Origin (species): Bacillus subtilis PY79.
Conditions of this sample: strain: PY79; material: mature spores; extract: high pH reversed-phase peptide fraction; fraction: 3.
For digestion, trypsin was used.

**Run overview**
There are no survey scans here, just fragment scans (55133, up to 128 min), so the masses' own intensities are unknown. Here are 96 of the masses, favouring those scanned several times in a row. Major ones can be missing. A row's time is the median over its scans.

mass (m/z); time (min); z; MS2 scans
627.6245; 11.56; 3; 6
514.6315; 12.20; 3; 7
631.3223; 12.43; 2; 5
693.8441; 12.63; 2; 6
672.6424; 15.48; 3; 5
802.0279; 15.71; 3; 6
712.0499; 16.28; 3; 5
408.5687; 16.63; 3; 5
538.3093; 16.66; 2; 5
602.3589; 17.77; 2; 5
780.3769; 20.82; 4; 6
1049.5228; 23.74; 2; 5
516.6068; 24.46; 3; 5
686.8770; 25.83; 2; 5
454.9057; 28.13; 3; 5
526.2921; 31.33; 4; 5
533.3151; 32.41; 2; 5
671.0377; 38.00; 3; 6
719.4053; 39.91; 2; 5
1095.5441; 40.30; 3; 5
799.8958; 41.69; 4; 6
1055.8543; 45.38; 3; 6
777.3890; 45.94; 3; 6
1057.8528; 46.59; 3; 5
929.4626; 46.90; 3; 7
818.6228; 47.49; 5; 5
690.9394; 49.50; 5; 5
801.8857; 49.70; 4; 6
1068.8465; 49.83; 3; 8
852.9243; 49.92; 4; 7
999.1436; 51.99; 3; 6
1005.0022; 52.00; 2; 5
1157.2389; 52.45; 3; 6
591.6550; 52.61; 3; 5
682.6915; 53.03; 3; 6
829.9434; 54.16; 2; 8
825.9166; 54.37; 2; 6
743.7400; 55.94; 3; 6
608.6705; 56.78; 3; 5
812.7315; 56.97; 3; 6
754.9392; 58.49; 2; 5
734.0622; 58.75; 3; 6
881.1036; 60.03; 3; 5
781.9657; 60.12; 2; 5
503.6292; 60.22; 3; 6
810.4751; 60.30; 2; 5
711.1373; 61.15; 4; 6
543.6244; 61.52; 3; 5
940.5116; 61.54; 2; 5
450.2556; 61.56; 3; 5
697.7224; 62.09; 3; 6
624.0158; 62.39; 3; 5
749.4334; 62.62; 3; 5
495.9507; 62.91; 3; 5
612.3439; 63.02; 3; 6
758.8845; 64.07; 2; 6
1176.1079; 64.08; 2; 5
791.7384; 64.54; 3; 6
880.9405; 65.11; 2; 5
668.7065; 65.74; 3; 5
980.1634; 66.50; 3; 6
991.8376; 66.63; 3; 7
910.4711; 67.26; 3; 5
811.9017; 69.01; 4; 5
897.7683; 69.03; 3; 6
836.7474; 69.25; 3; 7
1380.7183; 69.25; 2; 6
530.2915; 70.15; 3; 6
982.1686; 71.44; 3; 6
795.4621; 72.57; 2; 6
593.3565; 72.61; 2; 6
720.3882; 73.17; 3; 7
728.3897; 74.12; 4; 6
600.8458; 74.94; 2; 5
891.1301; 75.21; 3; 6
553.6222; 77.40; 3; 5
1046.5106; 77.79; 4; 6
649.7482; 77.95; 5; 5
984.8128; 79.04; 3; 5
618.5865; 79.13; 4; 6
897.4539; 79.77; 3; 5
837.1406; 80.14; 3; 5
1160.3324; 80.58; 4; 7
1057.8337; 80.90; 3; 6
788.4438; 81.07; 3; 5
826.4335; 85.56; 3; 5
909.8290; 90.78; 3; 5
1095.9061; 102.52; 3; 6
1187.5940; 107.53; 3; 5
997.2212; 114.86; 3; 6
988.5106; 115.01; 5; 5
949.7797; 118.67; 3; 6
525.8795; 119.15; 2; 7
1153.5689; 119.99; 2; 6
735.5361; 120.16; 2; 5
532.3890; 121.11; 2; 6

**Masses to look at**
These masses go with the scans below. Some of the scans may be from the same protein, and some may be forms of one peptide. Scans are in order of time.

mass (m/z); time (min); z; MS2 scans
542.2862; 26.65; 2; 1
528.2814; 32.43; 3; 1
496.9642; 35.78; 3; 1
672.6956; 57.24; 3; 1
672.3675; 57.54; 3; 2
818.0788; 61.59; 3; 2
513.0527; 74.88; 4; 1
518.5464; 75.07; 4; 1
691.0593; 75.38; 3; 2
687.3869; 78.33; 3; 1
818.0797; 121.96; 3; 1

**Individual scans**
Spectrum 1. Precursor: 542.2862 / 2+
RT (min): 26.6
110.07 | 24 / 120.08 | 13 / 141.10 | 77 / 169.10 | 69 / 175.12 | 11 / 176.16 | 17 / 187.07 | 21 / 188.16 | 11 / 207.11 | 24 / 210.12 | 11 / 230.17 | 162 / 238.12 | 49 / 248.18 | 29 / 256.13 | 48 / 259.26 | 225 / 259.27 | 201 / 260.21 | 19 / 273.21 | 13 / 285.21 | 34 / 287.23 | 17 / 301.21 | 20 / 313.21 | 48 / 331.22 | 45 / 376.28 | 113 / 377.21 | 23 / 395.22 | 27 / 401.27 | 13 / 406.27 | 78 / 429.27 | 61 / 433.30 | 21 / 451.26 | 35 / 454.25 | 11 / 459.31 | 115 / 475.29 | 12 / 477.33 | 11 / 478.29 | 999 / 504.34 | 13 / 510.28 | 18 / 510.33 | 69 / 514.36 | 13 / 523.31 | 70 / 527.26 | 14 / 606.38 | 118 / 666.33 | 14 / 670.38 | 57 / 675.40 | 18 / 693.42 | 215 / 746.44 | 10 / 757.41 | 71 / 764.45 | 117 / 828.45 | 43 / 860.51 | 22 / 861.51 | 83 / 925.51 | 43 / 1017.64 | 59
Fragment annotation: y1 +K[TMT6plex] at 376.28, y2 +M[Oxidation] at 523.31, y3 +F at 670.38, y4 +S at 757.41, y5 +A at 828.45, y6 +P at 925.51, b3 +GTP at 256.13, y2-CH4SO at 459.31, y3-CH4SO at 606.38, y4-CH4SO at 693.42, y5-CH4SO at 764.45, y6-H2O 2+ at 454.25, b3-H2O at 238.12, imm F at 120.08, intact tag at 230.17
Match: GTPASFM[Oxidation]K[TMT6plex]
Probability correct: 0.90

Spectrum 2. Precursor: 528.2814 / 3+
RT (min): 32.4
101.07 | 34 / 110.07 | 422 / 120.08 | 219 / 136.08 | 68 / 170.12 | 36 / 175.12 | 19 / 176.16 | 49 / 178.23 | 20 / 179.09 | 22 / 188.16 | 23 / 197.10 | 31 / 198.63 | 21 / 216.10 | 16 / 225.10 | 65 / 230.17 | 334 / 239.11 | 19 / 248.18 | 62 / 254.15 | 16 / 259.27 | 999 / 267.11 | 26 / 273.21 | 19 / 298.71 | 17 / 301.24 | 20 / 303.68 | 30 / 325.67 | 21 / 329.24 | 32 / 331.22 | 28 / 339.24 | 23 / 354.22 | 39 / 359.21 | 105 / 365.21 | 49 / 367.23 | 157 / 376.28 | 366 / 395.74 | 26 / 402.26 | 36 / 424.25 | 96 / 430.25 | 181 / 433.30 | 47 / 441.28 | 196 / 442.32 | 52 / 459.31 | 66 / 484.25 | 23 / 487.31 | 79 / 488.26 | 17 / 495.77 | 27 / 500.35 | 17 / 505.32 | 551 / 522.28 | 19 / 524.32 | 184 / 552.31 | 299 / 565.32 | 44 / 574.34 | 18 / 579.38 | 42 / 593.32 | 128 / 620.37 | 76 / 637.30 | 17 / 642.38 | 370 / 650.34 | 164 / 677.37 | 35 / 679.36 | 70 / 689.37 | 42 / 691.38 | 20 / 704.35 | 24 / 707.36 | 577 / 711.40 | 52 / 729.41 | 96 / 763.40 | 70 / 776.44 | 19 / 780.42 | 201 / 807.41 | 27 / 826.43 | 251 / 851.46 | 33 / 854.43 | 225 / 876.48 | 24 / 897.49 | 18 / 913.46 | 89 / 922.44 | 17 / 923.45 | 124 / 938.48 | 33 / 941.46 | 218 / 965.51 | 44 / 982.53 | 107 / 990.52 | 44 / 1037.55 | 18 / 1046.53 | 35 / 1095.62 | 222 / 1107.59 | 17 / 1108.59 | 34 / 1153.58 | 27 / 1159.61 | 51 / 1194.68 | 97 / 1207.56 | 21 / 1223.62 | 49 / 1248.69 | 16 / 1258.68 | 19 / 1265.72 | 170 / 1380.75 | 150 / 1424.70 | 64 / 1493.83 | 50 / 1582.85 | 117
Fragment annotation: y1 +K[TMT6plex] at 376.28, y2 +E at 505.32, y3 +H at 642.38, y4 +S at 729.41, y4 2+ at 365.21, y5 +F at 876.48, y7 +GG at 990.52, y7 2+ at 495.77, y8 +Y at 1153.58, b1 +[TMT6plex]-E at 359.21, b2 +A at 430.25, b3 +Y at 593.32, b4 +G at 650.34, b5 +G at 707.36, b6 +F at 854.43, b7 +S at 941.46, b9 +HE at 1207.56, y2-H2O at 487.31, y4-H2O at 711.40, b7-H2O at 923.45, a1 at 331.22, a2 at 402.26, a3 at 565.32, a5 at 679.36, a6 at 826.43, a7 at 913.46, parent-H2O 3+ at 522.28, internal SH-CO at 197.10, internal SH at 225.10, internal HE-CO at 239.11, internal HE at 267.11, imm H at 110.07, imm F at 120.08, imm Y at 136.08, intact tag at 230.17
Match: [TMT6plex]-EAYGGFSHEK[TMT6plex]
Probability correct: 0.99

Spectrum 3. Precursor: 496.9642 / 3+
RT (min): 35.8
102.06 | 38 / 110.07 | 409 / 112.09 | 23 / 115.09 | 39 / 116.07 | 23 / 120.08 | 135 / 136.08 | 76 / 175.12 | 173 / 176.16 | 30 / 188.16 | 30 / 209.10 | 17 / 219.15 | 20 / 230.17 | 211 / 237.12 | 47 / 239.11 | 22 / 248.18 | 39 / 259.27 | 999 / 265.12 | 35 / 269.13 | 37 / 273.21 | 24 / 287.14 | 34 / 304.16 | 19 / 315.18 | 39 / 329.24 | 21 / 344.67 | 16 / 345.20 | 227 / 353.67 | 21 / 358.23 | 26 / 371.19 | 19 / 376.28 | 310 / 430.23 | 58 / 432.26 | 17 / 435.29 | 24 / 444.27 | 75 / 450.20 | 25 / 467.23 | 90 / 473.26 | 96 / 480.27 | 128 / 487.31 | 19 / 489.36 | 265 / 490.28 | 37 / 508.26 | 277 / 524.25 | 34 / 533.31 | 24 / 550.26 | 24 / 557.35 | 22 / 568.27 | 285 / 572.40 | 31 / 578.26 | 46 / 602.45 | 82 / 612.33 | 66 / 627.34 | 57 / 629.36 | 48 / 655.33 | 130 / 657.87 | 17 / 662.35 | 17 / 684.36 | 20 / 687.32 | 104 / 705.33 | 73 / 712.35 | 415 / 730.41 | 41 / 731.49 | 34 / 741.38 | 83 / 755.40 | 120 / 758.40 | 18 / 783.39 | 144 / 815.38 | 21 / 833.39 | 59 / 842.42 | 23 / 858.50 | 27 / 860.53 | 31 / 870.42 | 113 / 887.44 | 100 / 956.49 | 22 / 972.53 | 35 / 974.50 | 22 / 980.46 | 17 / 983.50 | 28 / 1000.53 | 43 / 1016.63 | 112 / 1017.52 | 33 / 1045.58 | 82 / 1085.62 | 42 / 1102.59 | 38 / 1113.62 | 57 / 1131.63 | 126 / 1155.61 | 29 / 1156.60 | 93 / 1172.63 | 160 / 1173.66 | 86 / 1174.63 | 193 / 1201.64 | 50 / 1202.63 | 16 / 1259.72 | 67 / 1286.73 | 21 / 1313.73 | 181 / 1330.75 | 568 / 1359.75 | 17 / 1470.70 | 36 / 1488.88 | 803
Fragment annotation: y1 +K[TMT6plex] at 376.28, y2 +L at 489.36, y3 +L at 602.45, y4 +E at 731.49, y5 +E at 860.53, y6 +R at 1016.63, b2 +[TMT6plex]-GA at 358.23, b3 +D at 473.26, b4 +R at 629.36, b5 +E at 758.40, b6 +E at 887.44, b7 +L at 1000.53, b8 +L at 1113.62, b4-NH3 at 612.33, b5-NH3 at 741.38, b5-NH3 2+ at 371.19, b6-NH3 at 870.42, b7-NH3 at 983.50, a5 at 730.41, a7 at 972.53, a8 at 1085.62, parent at 1488.88, imm E at 102.06, imm R-NH3 at 112.09, intact tag at 230.17
Match: [TMT6plex]-GADREELLK[TMT6plex]
Probability correct: 0.99
Probable second peptide in the scan: [TMT6plex]-DYFGAHTYER [z=3] - y1 at 175.12, y2 at 304.16, y3 at 467.23, b2 at 508.26, y4 at 568.27, b3 at 655.33, y5 at 705.33, b4 at 712.35, b5 at 783.39, y7 at 833.39, y8 at 980.46

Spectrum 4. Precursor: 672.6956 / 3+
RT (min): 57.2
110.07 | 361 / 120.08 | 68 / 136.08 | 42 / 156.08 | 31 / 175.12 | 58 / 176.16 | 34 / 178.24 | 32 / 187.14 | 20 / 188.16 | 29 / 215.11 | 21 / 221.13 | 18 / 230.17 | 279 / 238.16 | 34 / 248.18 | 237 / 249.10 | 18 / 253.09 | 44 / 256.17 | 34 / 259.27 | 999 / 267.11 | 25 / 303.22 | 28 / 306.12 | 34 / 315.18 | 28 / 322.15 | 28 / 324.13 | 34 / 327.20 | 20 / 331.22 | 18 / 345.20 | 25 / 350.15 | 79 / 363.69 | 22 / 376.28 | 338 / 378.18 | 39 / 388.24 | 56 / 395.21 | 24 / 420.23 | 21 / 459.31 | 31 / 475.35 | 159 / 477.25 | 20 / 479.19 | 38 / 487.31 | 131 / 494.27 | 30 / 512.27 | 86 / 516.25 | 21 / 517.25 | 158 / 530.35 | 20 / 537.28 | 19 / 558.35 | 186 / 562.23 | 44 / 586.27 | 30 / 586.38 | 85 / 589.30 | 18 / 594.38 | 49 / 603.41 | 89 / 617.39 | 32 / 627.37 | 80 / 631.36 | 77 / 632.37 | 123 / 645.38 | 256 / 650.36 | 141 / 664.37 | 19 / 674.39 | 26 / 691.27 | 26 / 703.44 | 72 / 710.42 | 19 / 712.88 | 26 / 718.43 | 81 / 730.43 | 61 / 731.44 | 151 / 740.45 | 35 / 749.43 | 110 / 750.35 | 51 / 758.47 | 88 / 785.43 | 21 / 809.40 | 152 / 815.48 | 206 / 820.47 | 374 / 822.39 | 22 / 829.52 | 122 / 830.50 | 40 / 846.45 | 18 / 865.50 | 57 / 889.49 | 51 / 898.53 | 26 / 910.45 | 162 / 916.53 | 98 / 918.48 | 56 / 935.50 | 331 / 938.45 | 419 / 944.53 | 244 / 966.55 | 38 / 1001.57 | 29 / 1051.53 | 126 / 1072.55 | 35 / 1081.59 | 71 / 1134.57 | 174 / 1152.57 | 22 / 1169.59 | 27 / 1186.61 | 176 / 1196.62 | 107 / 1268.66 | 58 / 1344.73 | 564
Fragment annotation: y1 +R at 175.12, y3 +YG at 395.21, y4 +V at 494.27, y6 +GV at 650.36, y7 +V at 749.43, y8 +A at 820.47, y9 +N[Deamidated] at 935.50, y10 +H at 1072.55, b2 +[TMT6plex]-GT at 388.24, b3 +V at 487.31, b4 +A at 558.35, b5 +S at 645.38, b6 +L at 758.47, b7 +G at 815.48, b8 +E at 944.53, b9 +H at 1081.59, b10 +N[Deamidated] at 1196.62, y2-NH3 at 215.11, y3-NH3 at 378.18, y4-NH3 at 477.25, y9-NH3 at 918.48, b5-H2O at 627.37, b6-H2O at 740.45, a3 at 459.31, a4 at 530.35, a5 at 617.39, a8 at 916.53, internal VGV at 256.17, internal GEH-H2O at 306.12, internal GEH at 324.13, internal AVGV at 327.20, imm H at 110.07, imm Y at 136.08, intact tag at 230.17
Match: [TMT6plex]-GTVASLGEHN[Deamidated]AVGVVYGR
Probability correct: 0.99

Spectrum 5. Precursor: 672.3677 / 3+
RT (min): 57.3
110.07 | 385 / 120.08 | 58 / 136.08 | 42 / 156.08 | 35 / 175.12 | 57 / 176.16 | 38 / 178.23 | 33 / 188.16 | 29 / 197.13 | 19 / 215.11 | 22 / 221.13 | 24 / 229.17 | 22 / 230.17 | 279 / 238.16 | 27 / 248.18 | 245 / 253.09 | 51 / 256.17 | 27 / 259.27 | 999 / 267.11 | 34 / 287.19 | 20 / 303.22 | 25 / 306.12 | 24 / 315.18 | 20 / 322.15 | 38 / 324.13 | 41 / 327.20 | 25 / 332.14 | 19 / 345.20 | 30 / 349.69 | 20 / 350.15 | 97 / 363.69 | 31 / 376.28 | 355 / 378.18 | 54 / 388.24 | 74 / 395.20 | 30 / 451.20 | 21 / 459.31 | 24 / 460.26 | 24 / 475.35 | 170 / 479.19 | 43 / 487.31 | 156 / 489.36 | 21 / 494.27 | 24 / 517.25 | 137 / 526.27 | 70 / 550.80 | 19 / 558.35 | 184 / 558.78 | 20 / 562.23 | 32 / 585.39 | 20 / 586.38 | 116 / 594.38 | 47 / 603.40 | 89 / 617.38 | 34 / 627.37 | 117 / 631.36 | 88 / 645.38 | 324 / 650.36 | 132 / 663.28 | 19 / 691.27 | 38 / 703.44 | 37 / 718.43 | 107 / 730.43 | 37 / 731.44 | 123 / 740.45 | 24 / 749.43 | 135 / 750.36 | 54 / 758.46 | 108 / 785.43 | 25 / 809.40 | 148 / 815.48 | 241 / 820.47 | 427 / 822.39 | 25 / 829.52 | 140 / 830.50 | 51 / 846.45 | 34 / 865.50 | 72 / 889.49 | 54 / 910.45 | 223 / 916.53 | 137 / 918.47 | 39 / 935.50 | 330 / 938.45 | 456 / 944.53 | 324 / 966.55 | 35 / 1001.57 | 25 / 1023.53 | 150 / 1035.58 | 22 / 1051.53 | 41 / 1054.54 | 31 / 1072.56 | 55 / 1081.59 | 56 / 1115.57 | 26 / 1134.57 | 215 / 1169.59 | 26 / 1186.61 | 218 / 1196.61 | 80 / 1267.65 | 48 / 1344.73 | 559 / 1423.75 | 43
Against scan 4, the neutral mass is about 0.98 Da lighter. The peaks in common include that scan's b8, b9, y1, y3, y4, y6, y7 and y8.
Fragment annotation: y1 +R at 175.12, y3 +YG at 395.20, y4 +V at 494.27, y6 +GV at 650.36, y7 +V at 749.43, y8 +A at 820.47, b1 +[TMT6plex]-G at 287.19, b2 +T at 388.24, b3 +V at 487.31, b4 +A at 558.35, b5 +S at 645.38, b6 +L at 758.46, b7 +G at 815.48, b8 +E at 944.53, b9 +H at 1081.59, y2-NH3 at 215.11, y3-NH3 at 378.18, b5-H2O at 627.37, b6-H2O at 740.45, a3 at 459.31, a5 at 617.38, a8 at 916.53, internal VGV at 256.17, internal GEH-H2O at 306.12, internal GEH at 324.13, internal AVGV at 327.20, imm H at 110.07, imm Y at 136.08, intact tag at 230.17
Match: [TMT6plex]-GTVASLGEHNAVGVVYGR
Probability correct: 0.99

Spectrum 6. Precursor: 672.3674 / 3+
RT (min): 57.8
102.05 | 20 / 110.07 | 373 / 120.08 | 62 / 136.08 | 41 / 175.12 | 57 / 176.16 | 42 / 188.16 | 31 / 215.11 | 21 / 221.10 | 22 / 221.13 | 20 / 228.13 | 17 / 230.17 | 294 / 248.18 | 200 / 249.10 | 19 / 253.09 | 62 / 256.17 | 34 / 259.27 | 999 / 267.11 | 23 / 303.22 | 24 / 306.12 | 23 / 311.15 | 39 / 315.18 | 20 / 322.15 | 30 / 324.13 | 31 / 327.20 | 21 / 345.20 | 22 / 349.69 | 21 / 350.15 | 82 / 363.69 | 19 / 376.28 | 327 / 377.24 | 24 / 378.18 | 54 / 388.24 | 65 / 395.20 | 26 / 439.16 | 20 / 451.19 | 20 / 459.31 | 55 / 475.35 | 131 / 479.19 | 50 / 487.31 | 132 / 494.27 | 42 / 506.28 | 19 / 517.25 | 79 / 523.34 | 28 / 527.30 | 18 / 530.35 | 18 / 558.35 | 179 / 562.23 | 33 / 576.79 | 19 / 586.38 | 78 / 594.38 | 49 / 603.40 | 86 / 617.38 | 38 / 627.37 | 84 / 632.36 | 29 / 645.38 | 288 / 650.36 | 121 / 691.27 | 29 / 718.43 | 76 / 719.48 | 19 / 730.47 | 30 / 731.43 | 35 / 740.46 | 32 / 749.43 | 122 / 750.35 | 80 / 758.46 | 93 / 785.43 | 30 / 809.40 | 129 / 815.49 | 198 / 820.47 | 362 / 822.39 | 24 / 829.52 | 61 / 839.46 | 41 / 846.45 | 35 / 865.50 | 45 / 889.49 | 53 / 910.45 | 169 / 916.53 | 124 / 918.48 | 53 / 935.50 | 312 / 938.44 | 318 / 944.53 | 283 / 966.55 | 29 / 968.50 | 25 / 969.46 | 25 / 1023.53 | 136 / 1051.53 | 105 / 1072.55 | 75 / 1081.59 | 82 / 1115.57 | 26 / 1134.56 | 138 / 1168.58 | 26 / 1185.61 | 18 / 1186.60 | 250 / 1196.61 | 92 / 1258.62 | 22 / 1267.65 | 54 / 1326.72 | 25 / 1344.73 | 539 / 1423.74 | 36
The same precursor as scan 5 and at about the same time. Recurring here: scan 5's b8, b9, y1, y3, y4, y6, y7 and y8.
Fragment annotation: y1 +R at 175.12, y3 +YG at 395.20, y4 +V at 494.27, y6 +GV at 650.36, y7 +V at 749.43, y8 +A at 820.47, b2 +[TMT6plex]-GT at 388.24, b3 +V at 487.31, b4 +A at 558.35, b5 +S at 645.38, b6 +L at 758.46, b7 +G at 815.49, b8 +E at 944.53, b9 +H at 1081.59, y2-NH3 at 215.11, y3-NH3 at 378.18, b5-H2O at 627.37, b6-H2O at 740.46, a3 at 459.31, a4 at 530.35, a5 at 617.38, a6 at 730.47, a8 at 916.53, internal AVG at 228.13, internal VGV at 256.17, internal GEH-H2O at 306.12, internal GEH at 324.13, internal AVGV at 327.20, imm E at 102.05, imm H at 110.07, imm Y at 136.08, intact tag at 230.17
Match: [TMT6plex]-GTVASLGEHNAVGVVYGR
Probability correct: 0.99

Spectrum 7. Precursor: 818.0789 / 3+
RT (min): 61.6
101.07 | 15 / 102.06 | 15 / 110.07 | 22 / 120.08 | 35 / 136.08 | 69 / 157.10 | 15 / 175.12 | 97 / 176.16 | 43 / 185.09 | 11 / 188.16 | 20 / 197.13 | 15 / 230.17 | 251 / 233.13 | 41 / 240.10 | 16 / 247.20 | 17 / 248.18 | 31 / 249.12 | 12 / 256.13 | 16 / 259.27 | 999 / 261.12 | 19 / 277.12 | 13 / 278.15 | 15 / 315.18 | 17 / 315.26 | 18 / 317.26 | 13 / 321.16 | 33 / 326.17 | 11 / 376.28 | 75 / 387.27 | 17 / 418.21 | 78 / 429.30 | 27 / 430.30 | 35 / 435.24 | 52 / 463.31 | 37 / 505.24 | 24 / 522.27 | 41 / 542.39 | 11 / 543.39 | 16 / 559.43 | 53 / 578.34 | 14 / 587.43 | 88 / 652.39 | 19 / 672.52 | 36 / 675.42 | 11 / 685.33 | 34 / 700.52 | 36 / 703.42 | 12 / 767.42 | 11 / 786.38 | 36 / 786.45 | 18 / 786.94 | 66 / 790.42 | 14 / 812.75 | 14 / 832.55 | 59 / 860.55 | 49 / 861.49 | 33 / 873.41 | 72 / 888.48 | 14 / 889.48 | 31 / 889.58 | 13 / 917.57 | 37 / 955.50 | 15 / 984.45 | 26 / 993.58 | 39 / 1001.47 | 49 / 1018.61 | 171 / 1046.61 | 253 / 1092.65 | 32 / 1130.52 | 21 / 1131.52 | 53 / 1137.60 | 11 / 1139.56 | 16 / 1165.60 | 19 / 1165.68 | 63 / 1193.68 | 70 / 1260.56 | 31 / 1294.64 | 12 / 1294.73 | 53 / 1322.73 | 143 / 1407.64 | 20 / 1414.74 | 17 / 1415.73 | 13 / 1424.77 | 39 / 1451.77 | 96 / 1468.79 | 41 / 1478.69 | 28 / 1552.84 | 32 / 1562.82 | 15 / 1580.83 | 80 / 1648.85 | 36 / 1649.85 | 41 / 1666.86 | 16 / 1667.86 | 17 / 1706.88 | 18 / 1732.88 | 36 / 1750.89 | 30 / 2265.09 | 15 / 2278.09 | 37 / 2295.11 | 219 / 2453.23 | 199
Fragment annotation: y1 +R at 175.12, y3 +PY at 435.24, y4 +S at 522.27, y5 +Y at 685.33, y6 +T at 786.38, y7 +S at 873.41, y8 +Q at 1001.47, y9 +E at 1130.52, b1 +[TMT6plex]-K[TMT6plex] at 587.43, b2 +L at 700.52, b3 +C[Carbamidomethyl] at 860.55, b4 +G at 917.57, b5 +E at 1046.61, b6 +F at 1193.68, b7 +E at 1322.73, b8 +E at 1451.77, b9 2+ +Q at 790.42, b10 +S at 1666.86, b15 2+ at 1139.56, y2-NH3 at 321.16, y3-NH3 at 418.21, y4-NH3 at 505.24, y8-NH3 at 984.45, b10-H2O at 1648.85, b11-NH3 at 1750.89, a1 at 559.43, a2 at 672.52, a3 at 832.55, a4 at 889.58, a5 at 1018.61, a6 at 1165.68, a7 at 1294.73, imm Q at 101.07, imm E at 102.06, imm F at 120.08, imm Y at 136.08, intact tag at 230.17, b10-H2O isotope at 1649.85, b10 isotope at 1667.86
Match: [TMT6plex]-K[TMT6plex]LC[Carbamidomethyl]GEFEEQSTYSPYR
Probability correct: 0.50
Close rivals: [TMT6plex]-K[TMT6plex]IC[Carbamidomethyl]GEFEEQSTYSPYR [0.50]

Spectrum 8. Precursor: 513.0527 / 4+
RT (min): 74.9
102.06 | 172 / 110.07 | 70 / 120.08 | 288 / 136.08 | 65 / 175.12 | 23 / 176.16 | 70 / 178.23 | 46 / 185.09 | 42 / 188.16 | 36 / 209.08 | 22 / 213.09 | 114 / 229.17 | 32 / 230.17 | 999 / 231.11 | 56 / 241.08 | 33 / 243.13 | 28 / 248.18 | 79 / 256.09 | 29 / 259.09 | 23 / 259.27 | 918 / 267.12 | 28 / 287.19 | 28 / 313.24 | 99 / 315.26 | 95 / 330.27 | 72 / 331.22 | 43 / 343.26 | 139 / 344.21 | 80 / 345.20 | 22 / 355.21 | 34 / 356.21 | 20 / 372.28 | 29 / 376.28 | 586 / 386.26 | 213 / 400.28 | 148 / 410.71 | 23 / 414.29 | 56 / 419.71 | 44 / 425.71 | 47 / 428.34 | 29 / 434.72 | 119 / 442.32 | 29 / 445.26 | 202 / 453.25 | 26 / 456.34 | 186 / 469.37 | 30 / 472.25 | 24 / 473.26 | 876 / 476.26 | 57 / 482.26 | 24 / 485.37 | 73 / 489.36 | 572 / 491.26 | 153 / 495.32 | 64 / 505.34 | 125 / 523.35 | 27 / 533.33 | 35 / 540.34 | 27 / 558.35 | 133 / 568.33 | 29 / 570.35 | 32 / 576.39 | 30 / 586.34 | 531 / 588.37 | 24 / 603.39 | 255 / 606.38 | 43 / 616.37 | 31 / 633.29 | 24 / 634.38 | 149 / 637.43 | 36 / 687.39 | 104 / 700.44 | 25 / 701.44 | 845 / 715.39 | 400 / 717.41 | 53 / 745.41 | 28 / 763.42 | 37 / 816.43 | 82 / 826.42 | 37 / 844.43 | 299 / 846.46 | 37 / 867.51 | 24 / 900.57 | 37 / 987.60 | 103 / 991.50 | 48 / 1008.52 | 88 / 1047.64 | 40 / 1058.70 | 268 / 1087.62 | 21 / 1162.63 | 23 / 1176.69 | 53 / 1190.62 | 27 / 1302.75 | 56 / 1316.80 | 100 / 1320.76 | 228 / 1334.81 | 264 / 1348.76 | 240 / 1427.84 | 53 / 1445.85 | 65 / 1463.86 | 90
Fragment annotation: y1 +K[TMT6plex] at 376.28, y2 +I at 489.36, y4 +PD at 701.44, y5 +K[TMT6plex] at 1058.70, y6 2+ +F at 603.39, y7 +E at 1334.81, y8 +E at 1463.86, b1 +[TMT6plex]-G at 287.19, b2 +G at 344.21, b3 +E at 473.26, b4 +L at 586.34, b5 +E at 715.39, b6 +E at 844.43, b7 +F at 991.50, b8 +K[TMT6plex] at 1348.76, y7-H2O at 1316.80, y8-H2O at 1445.85, b4-H2O at 568.33, b6-H2O at 826.42, a3 at 445.26, a4 at 558.35, a5 at 687.39, a6 at 816.43, a8 at 1320.76, internal PD-CO at 185.09, internal PD at 213.09, internal EE-H2O at 241.08, internal EL at 243.13, internal EE at 259.09, internal FK[TMT6plex] at 505.34, internal K[TMT6plex]PD at 570.35, internal EFK[TMT6plex]-H2O at 616.37, internal EFK[TMT6plex] at 634.38, internal FK[TMT6plex]PD at 717.41, internal EEFK[TMT6plex] at 763.42, imm E at 102.06, imm F at 120.08, intact tag at 230.17
Match: [TMT6plex]-GGELEEFK[TMT6plex]PDIK[TMT6plex]
Probability correct: 0.99

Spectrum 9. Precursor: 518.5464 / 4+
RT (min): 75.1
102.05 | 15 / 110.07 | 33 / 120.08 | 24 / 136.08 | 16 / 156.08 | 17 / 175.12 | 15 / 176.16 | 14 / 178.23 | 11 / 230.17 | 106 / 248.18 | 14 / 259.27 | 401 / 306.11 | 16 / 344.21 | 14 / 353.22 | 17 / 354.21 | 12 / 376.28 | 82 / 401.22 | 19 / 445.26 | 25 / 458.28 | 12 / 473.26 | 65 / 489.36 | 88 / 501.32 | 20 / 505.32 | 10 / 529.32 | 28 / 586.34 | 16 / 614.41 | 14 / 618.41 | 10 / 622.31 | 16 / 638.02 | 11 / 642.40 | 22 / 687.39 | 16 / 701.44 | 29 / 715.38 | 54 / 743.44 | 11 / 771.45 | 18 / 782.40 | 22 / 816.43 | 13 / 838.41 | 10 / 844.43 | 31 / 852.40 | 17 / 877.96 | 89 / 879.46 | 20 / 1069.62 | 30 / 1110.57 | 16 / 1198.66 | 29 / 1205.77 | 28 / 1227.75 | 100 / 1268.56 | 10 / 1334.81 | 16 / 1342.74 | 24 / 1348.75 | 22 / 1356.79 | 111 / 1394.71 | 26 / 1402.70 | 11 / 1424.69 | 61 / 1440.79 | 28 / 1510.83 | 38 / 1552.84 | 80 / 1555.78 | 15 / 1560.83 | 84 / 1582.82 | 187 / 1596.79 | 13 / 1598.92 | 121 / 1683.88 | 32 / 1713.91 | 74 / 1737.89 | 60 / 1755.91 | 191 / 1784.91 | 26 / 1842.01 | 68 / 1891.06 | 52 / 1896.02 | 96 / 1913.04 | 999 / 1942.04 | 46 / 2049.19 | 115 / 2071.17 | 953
Compared with scan 8, the neutral mass is about 21.97 Da heavier. Shared peaks include scan 8's b2, b3, b4, b5, b6, b8, y1 and y2. Moved by the same mass: scan 8's y7 to 1356.79.
Fragment annotation: y1 +K[TMT6plex] at 376.28, y2 +I at 489.36, y6 at 1227.75, y7 +E at 1356.79, y9 +LE at 1598.92, b2 +[TMT6plex]-GG at 344.21, b3 +E at 473.26, b4 +L at 586.34, b5 +E at 715.38, b6 +E at 844.43, b8 +FK[TMT6plex] at 1348.75, b10 +PD[Cation:Na] at 1582.82, a3 at 445.26, a5 at 687.39, a6 at 816.43, parent at 2071.17, imm E at 102.05, imm F at 120.08, intact tag at 230.17
Match: [TMT6plex]-GGELEEFK[TMT6plex]PDIK[TMT6plex] + a sodium ion in place of a proton (+21.982 Da) (site open)
Probability correct: 0.90

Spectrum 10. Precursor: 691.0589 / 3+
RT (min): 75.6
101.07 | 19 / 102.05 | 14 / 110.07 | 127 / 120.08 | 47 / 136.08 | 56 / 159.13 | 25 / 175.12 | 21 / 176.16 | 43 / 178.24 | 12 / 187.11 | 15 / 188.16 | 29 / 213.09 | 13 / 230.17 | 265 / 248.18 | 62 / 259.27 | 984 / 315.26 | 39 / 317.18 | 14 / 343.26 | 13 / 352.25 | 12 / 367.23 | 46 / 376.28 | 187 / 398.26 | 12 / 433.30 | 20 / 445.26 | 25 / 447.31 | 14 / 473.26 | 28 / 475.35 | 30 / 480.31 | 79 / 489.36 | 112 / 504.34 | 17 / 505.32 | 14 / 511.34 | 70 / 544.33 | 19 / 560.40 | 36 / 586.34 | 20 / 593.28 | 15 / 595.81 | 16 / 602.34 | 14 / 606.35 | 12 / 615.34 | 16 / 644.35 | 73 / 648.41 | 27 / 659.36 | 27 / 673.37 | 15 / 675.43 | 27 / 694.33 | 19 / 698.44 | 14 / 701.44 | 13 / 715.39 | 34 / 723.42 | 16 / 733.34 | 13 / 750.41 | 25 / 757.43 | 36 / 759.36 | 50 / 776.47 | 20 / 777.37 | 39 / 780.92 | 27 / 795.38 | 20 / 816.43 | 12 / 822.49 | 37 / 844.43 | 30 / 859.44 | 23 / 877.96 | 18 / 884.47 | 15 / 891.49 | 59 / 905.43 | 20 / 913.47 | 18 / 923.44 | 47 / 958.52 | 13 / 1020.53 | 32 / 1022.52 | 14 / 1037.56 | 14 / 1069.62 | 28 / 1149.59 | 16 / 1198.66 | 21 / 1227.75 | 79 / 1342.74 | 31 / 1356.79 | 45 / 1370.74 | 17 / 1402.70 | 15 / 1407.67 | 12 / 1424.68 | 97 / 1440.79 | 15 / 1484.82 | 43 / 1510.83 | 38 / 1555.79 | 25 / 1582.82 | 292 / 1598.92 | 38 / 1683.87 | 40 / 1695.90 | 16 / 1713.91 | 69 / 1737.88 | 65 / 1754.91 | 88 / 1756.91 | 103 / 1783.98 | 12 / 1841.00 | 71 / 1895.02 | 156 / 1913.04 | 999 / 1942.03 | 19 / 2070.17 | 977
Fragment annotation: y1 +K[TMT6plex] at 376.28, y2 +I at 489.36, y4 +PD[Cation:Na] at 723.42, y6 +FK[TMT6plex] at 1227.75, y7 +E at 1356.79, y9 +LE at 1598.92, b3 +[TMT6plex]-GGE at 473.26, b4 +L at 586.34, b5 +E at 715.39, b6 +E at 844.43, b10 at 1582.82, b11 +I at 1695.90, a3 at 445.26, a6 at 816.43, imm E at 102.05, imm F at 120.08, intact tag at 230.17
Match: [TMT6plex]-GGELEEFK[TMT6plex]PDIK[TMT6plex] with a sodium ion in place of a proton (+21.982 Da) (unlocalised)
Probability correct: 0.40

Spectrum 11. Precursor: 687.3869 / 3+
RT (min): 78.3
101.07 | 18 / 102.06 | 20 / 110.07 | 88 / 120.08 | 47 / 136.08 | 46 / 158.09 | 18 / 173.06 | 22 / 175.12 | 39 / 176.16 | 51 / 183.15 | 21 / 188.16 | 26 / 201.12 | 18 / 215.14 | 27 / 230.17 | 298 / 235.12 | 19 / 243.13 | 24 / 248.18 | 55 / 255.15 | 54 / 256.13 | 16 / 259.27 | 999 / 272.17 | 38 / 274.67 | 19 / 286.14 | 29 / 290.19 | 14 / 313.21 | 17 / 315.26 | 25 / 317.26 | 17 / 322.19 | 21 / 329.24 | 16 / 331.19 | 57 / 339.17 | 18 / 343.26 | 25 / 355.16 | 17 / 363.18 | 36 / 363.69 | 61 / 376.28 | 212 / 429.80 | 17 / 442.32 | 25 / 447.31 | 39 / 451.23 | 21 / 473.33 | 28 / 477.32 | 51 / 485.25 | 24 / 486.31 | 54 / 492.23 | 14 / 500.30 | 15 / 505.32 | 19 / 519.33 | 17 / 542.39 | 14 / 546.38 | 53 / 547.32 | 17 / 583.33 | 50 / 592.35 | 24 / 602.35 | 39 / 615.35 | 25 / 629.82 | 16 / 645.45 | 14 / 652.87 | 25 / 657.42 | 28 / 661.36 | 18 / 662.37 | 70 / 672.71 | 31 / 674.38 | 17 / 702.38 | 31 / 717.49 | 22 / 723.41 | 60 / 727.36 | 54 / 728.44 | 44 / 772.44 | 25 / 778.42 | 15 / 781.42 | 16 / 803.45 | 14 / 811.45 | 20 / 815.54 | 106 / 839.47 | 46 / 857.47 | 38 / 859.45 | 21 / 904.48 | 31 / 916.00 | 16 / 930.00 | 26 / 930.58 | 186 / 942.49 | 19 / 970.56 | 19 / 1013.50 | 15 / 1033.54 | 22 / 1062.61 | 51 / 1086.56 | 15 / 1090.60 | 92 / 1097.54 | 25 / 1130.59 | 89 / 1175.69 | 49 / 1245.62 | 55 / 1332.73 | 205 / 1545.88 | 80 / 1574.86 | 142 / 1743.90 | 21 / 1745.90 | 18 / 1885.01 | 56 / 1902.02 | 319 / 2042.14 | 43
Fragment annotation: y1 +R at 175.12, y2 +P at 272.17, y4 +LT at 486.31, y6 +LE at 728.44, y7 +E at 857.47, y8 +I at 970.56, y9 +C[Carbamidomethyl] at 1130.59, y10 +D at 1245.62, y12 2+ +K[TMT6plex]D at 859.45, b1 +[TMT6plex]-I at 343.26, b3 +K[TMT6plex]D at 815.54, b4 +D at 930.58, b5 +C[Carbamidomethyl] at 1090.60, b6 2+ +I at 602.35, b7 +E at 1332.73, b8 2+ +L at 723.41, b9 +E at 1574.86, y1-NH3 at 158.09, y2-NH3 at 255.15, y7-H2O at 839.47, a1 at 315.26, a5 at 1062.61, imm E at 102.06, intact tag at 230.17
Match: [TMT6plex]-IK[TMT6plex]DDC[Carbamidomethyl]IELELTPR
Probability correct: 0.50
Close rivals: [TMT6plex]-IK[TMT6plex]DDC[Carbamidomethyl]LELELTPR [0.50]

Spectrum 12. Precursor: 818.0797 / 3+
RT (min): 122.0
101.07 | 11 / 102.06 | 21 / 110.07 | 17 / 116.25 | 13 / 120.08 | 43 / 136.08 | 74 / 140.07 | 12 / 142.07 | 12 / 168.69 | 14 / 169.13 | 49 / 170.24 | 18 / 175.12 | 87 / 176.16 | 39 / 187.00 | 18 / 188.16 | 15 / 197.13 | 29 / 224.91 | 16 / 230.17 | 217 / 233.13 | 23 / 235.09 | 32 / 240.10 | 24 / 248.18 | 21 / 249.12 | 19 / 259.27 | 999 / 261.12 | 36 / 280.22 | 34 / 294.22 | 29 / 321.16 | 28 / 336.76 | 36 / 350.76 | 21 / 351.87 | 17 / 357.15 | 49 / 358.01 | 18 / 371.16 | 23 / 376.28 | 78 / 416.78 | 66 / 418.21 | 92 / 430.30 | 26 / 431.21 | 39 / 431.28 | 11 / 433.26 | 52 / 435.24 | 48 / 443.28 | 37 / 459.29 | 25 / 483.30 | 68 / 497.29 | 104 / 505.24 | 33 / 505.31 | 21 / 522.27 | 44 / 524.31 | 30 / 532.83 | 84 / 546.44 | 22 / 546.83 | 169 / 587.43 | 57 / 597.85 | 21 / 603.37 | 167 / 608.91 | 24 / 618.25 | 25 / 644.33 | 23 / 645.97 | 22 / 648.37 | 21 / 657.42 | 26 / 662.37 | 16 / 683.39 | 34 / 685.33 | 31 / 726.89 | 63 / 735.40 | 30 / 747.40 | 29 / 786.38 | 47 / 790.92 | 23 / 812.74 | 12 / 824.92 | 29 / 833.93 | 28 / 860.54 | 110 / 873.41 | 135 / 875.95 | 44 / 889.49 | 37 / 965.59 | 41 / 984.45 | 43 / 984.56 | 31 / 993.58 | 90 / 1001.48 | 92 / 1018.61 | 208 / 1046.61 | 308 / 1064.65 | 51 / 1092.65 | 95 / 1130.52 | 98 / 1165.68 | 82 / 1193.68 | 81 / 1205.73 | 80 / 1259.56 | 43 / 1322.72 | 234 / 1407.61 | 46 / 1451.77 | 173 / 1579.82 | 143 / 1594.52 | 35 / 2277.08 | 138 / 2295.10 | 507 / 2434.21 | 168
Fragment annotation: y1 +R at 175.12, y3 +PY at 435.24, y4 +S at 522.27, y5 +Y at 685.33, y6 +T at 786.38, y7 +S at 873.41, y8 +Q at 1001.48, y9 +E at 1130.52, y10 +E at 1259.56, b1 +[TMT6plex]-K[TMT6plex] at 587.43, b1 2+ at 294.22, b2 2+ +L at 350.76, b3 +C[Carbamidomethyl] at 860.54, b4 2+ +G at 459.29, b5 +E at 1046.61, b6 +F at 1193.68, b7 +E at 1322.72, b8 +E at 1451.77, b9 +Q at 1579.82, b10 2+ +S at 833.93, y2-NH3 at 321.16, y3-NH3 at 418.21, y4-NH3 at 505.24, y8-NH3 at 984.45, b10-H2O 2+ at 824.92, b11-NH3 2+ at 875.95, a5 at 1018.61, a6 at 1165.68, imm Q at 101.07, imm E at 102.06, imm F at 120.08, imm Y at 136.08, intact tag at 230.17
Match: [TMT6plex]-K[TMT6plex]LC[Carbamidomethyl]GEFEEQSTYSPYR
Probability correct: 0.50
Close rivals: [TMT6plex]-K[TMT6plex]IC[Carbamidomethyl]GEFEEQSTYSPYR [0.50]

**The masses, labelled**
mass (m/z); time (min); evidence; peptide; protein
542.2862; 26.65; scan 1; GTPASFM[Oxidation]K[TMT6plex]; yumB
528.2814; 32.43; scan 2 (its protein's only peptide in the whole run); [TMT6plex]-EAYGGFSHEK[TMT6plex]; ydeO (rests on one peptide)
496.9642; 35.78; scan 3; [TMT6plex]-GADREELLK[TMT6plex]; yktA
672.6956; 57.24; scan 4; [TMT6plex]-GTVASLGEHN[Deamidated]AVGVVYGR; yumB
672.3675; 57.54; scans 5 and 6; [TMT6plex]-GTVASLGEHNAVGVVYGR; yumB
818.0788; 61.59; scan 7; [TMT6plex]-K[TMT6plex]LC[Carbamidomethyl]GEFEEQSTYSPYR (I or L uncertain); yktA
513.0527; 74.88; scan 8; [TMT6plex]-GGELEEFK[TMT6plex]PDIK[TMT6plex]; yumB
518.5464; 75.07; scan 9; [TMT6plex]-GGELEEFK[TMT6plex]PDIK[TMT6plex] with a sodium ion in place of a proton (+21.982 Da); the site is not settled; yumB
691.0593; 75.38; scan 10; [TMT6plex]-GGELEEFK[TMT6plex]PDIK[TMT6plex], carrying a sodium ion in place of a proton (+21.982 Da) at an undetermined site (only a guess); yumB, if the peptide is right
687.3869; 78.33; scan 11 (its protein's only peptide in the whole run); [TMT6plex]-IK[TMT6plex]DDC[Carbamidomethyl]IELELTPR (I or L uncertain); wapI (rests on one peptide)
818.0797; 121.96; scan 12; [TMT6plex]-K[TMT6plex]LC[Carbamidomethyl]GEFEEQSTYSPYR (I or L uncertain); yktA

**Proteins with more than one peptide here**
- Scans 1, 4, 5, 6, 8 and 9: 3 peptides of NADH dehydrogenase-like protein YumB (yumB, O05267). These scans cover residues 340-369 and 373-380 of its 406 residues. Scan 10 may belong here too.
- Scans 3, 7 and 12: 2 peptides of UPF0223 protein YktA (yktA, Q45497). These scans cover residues 33-41 and 58-73 of its 88 residues.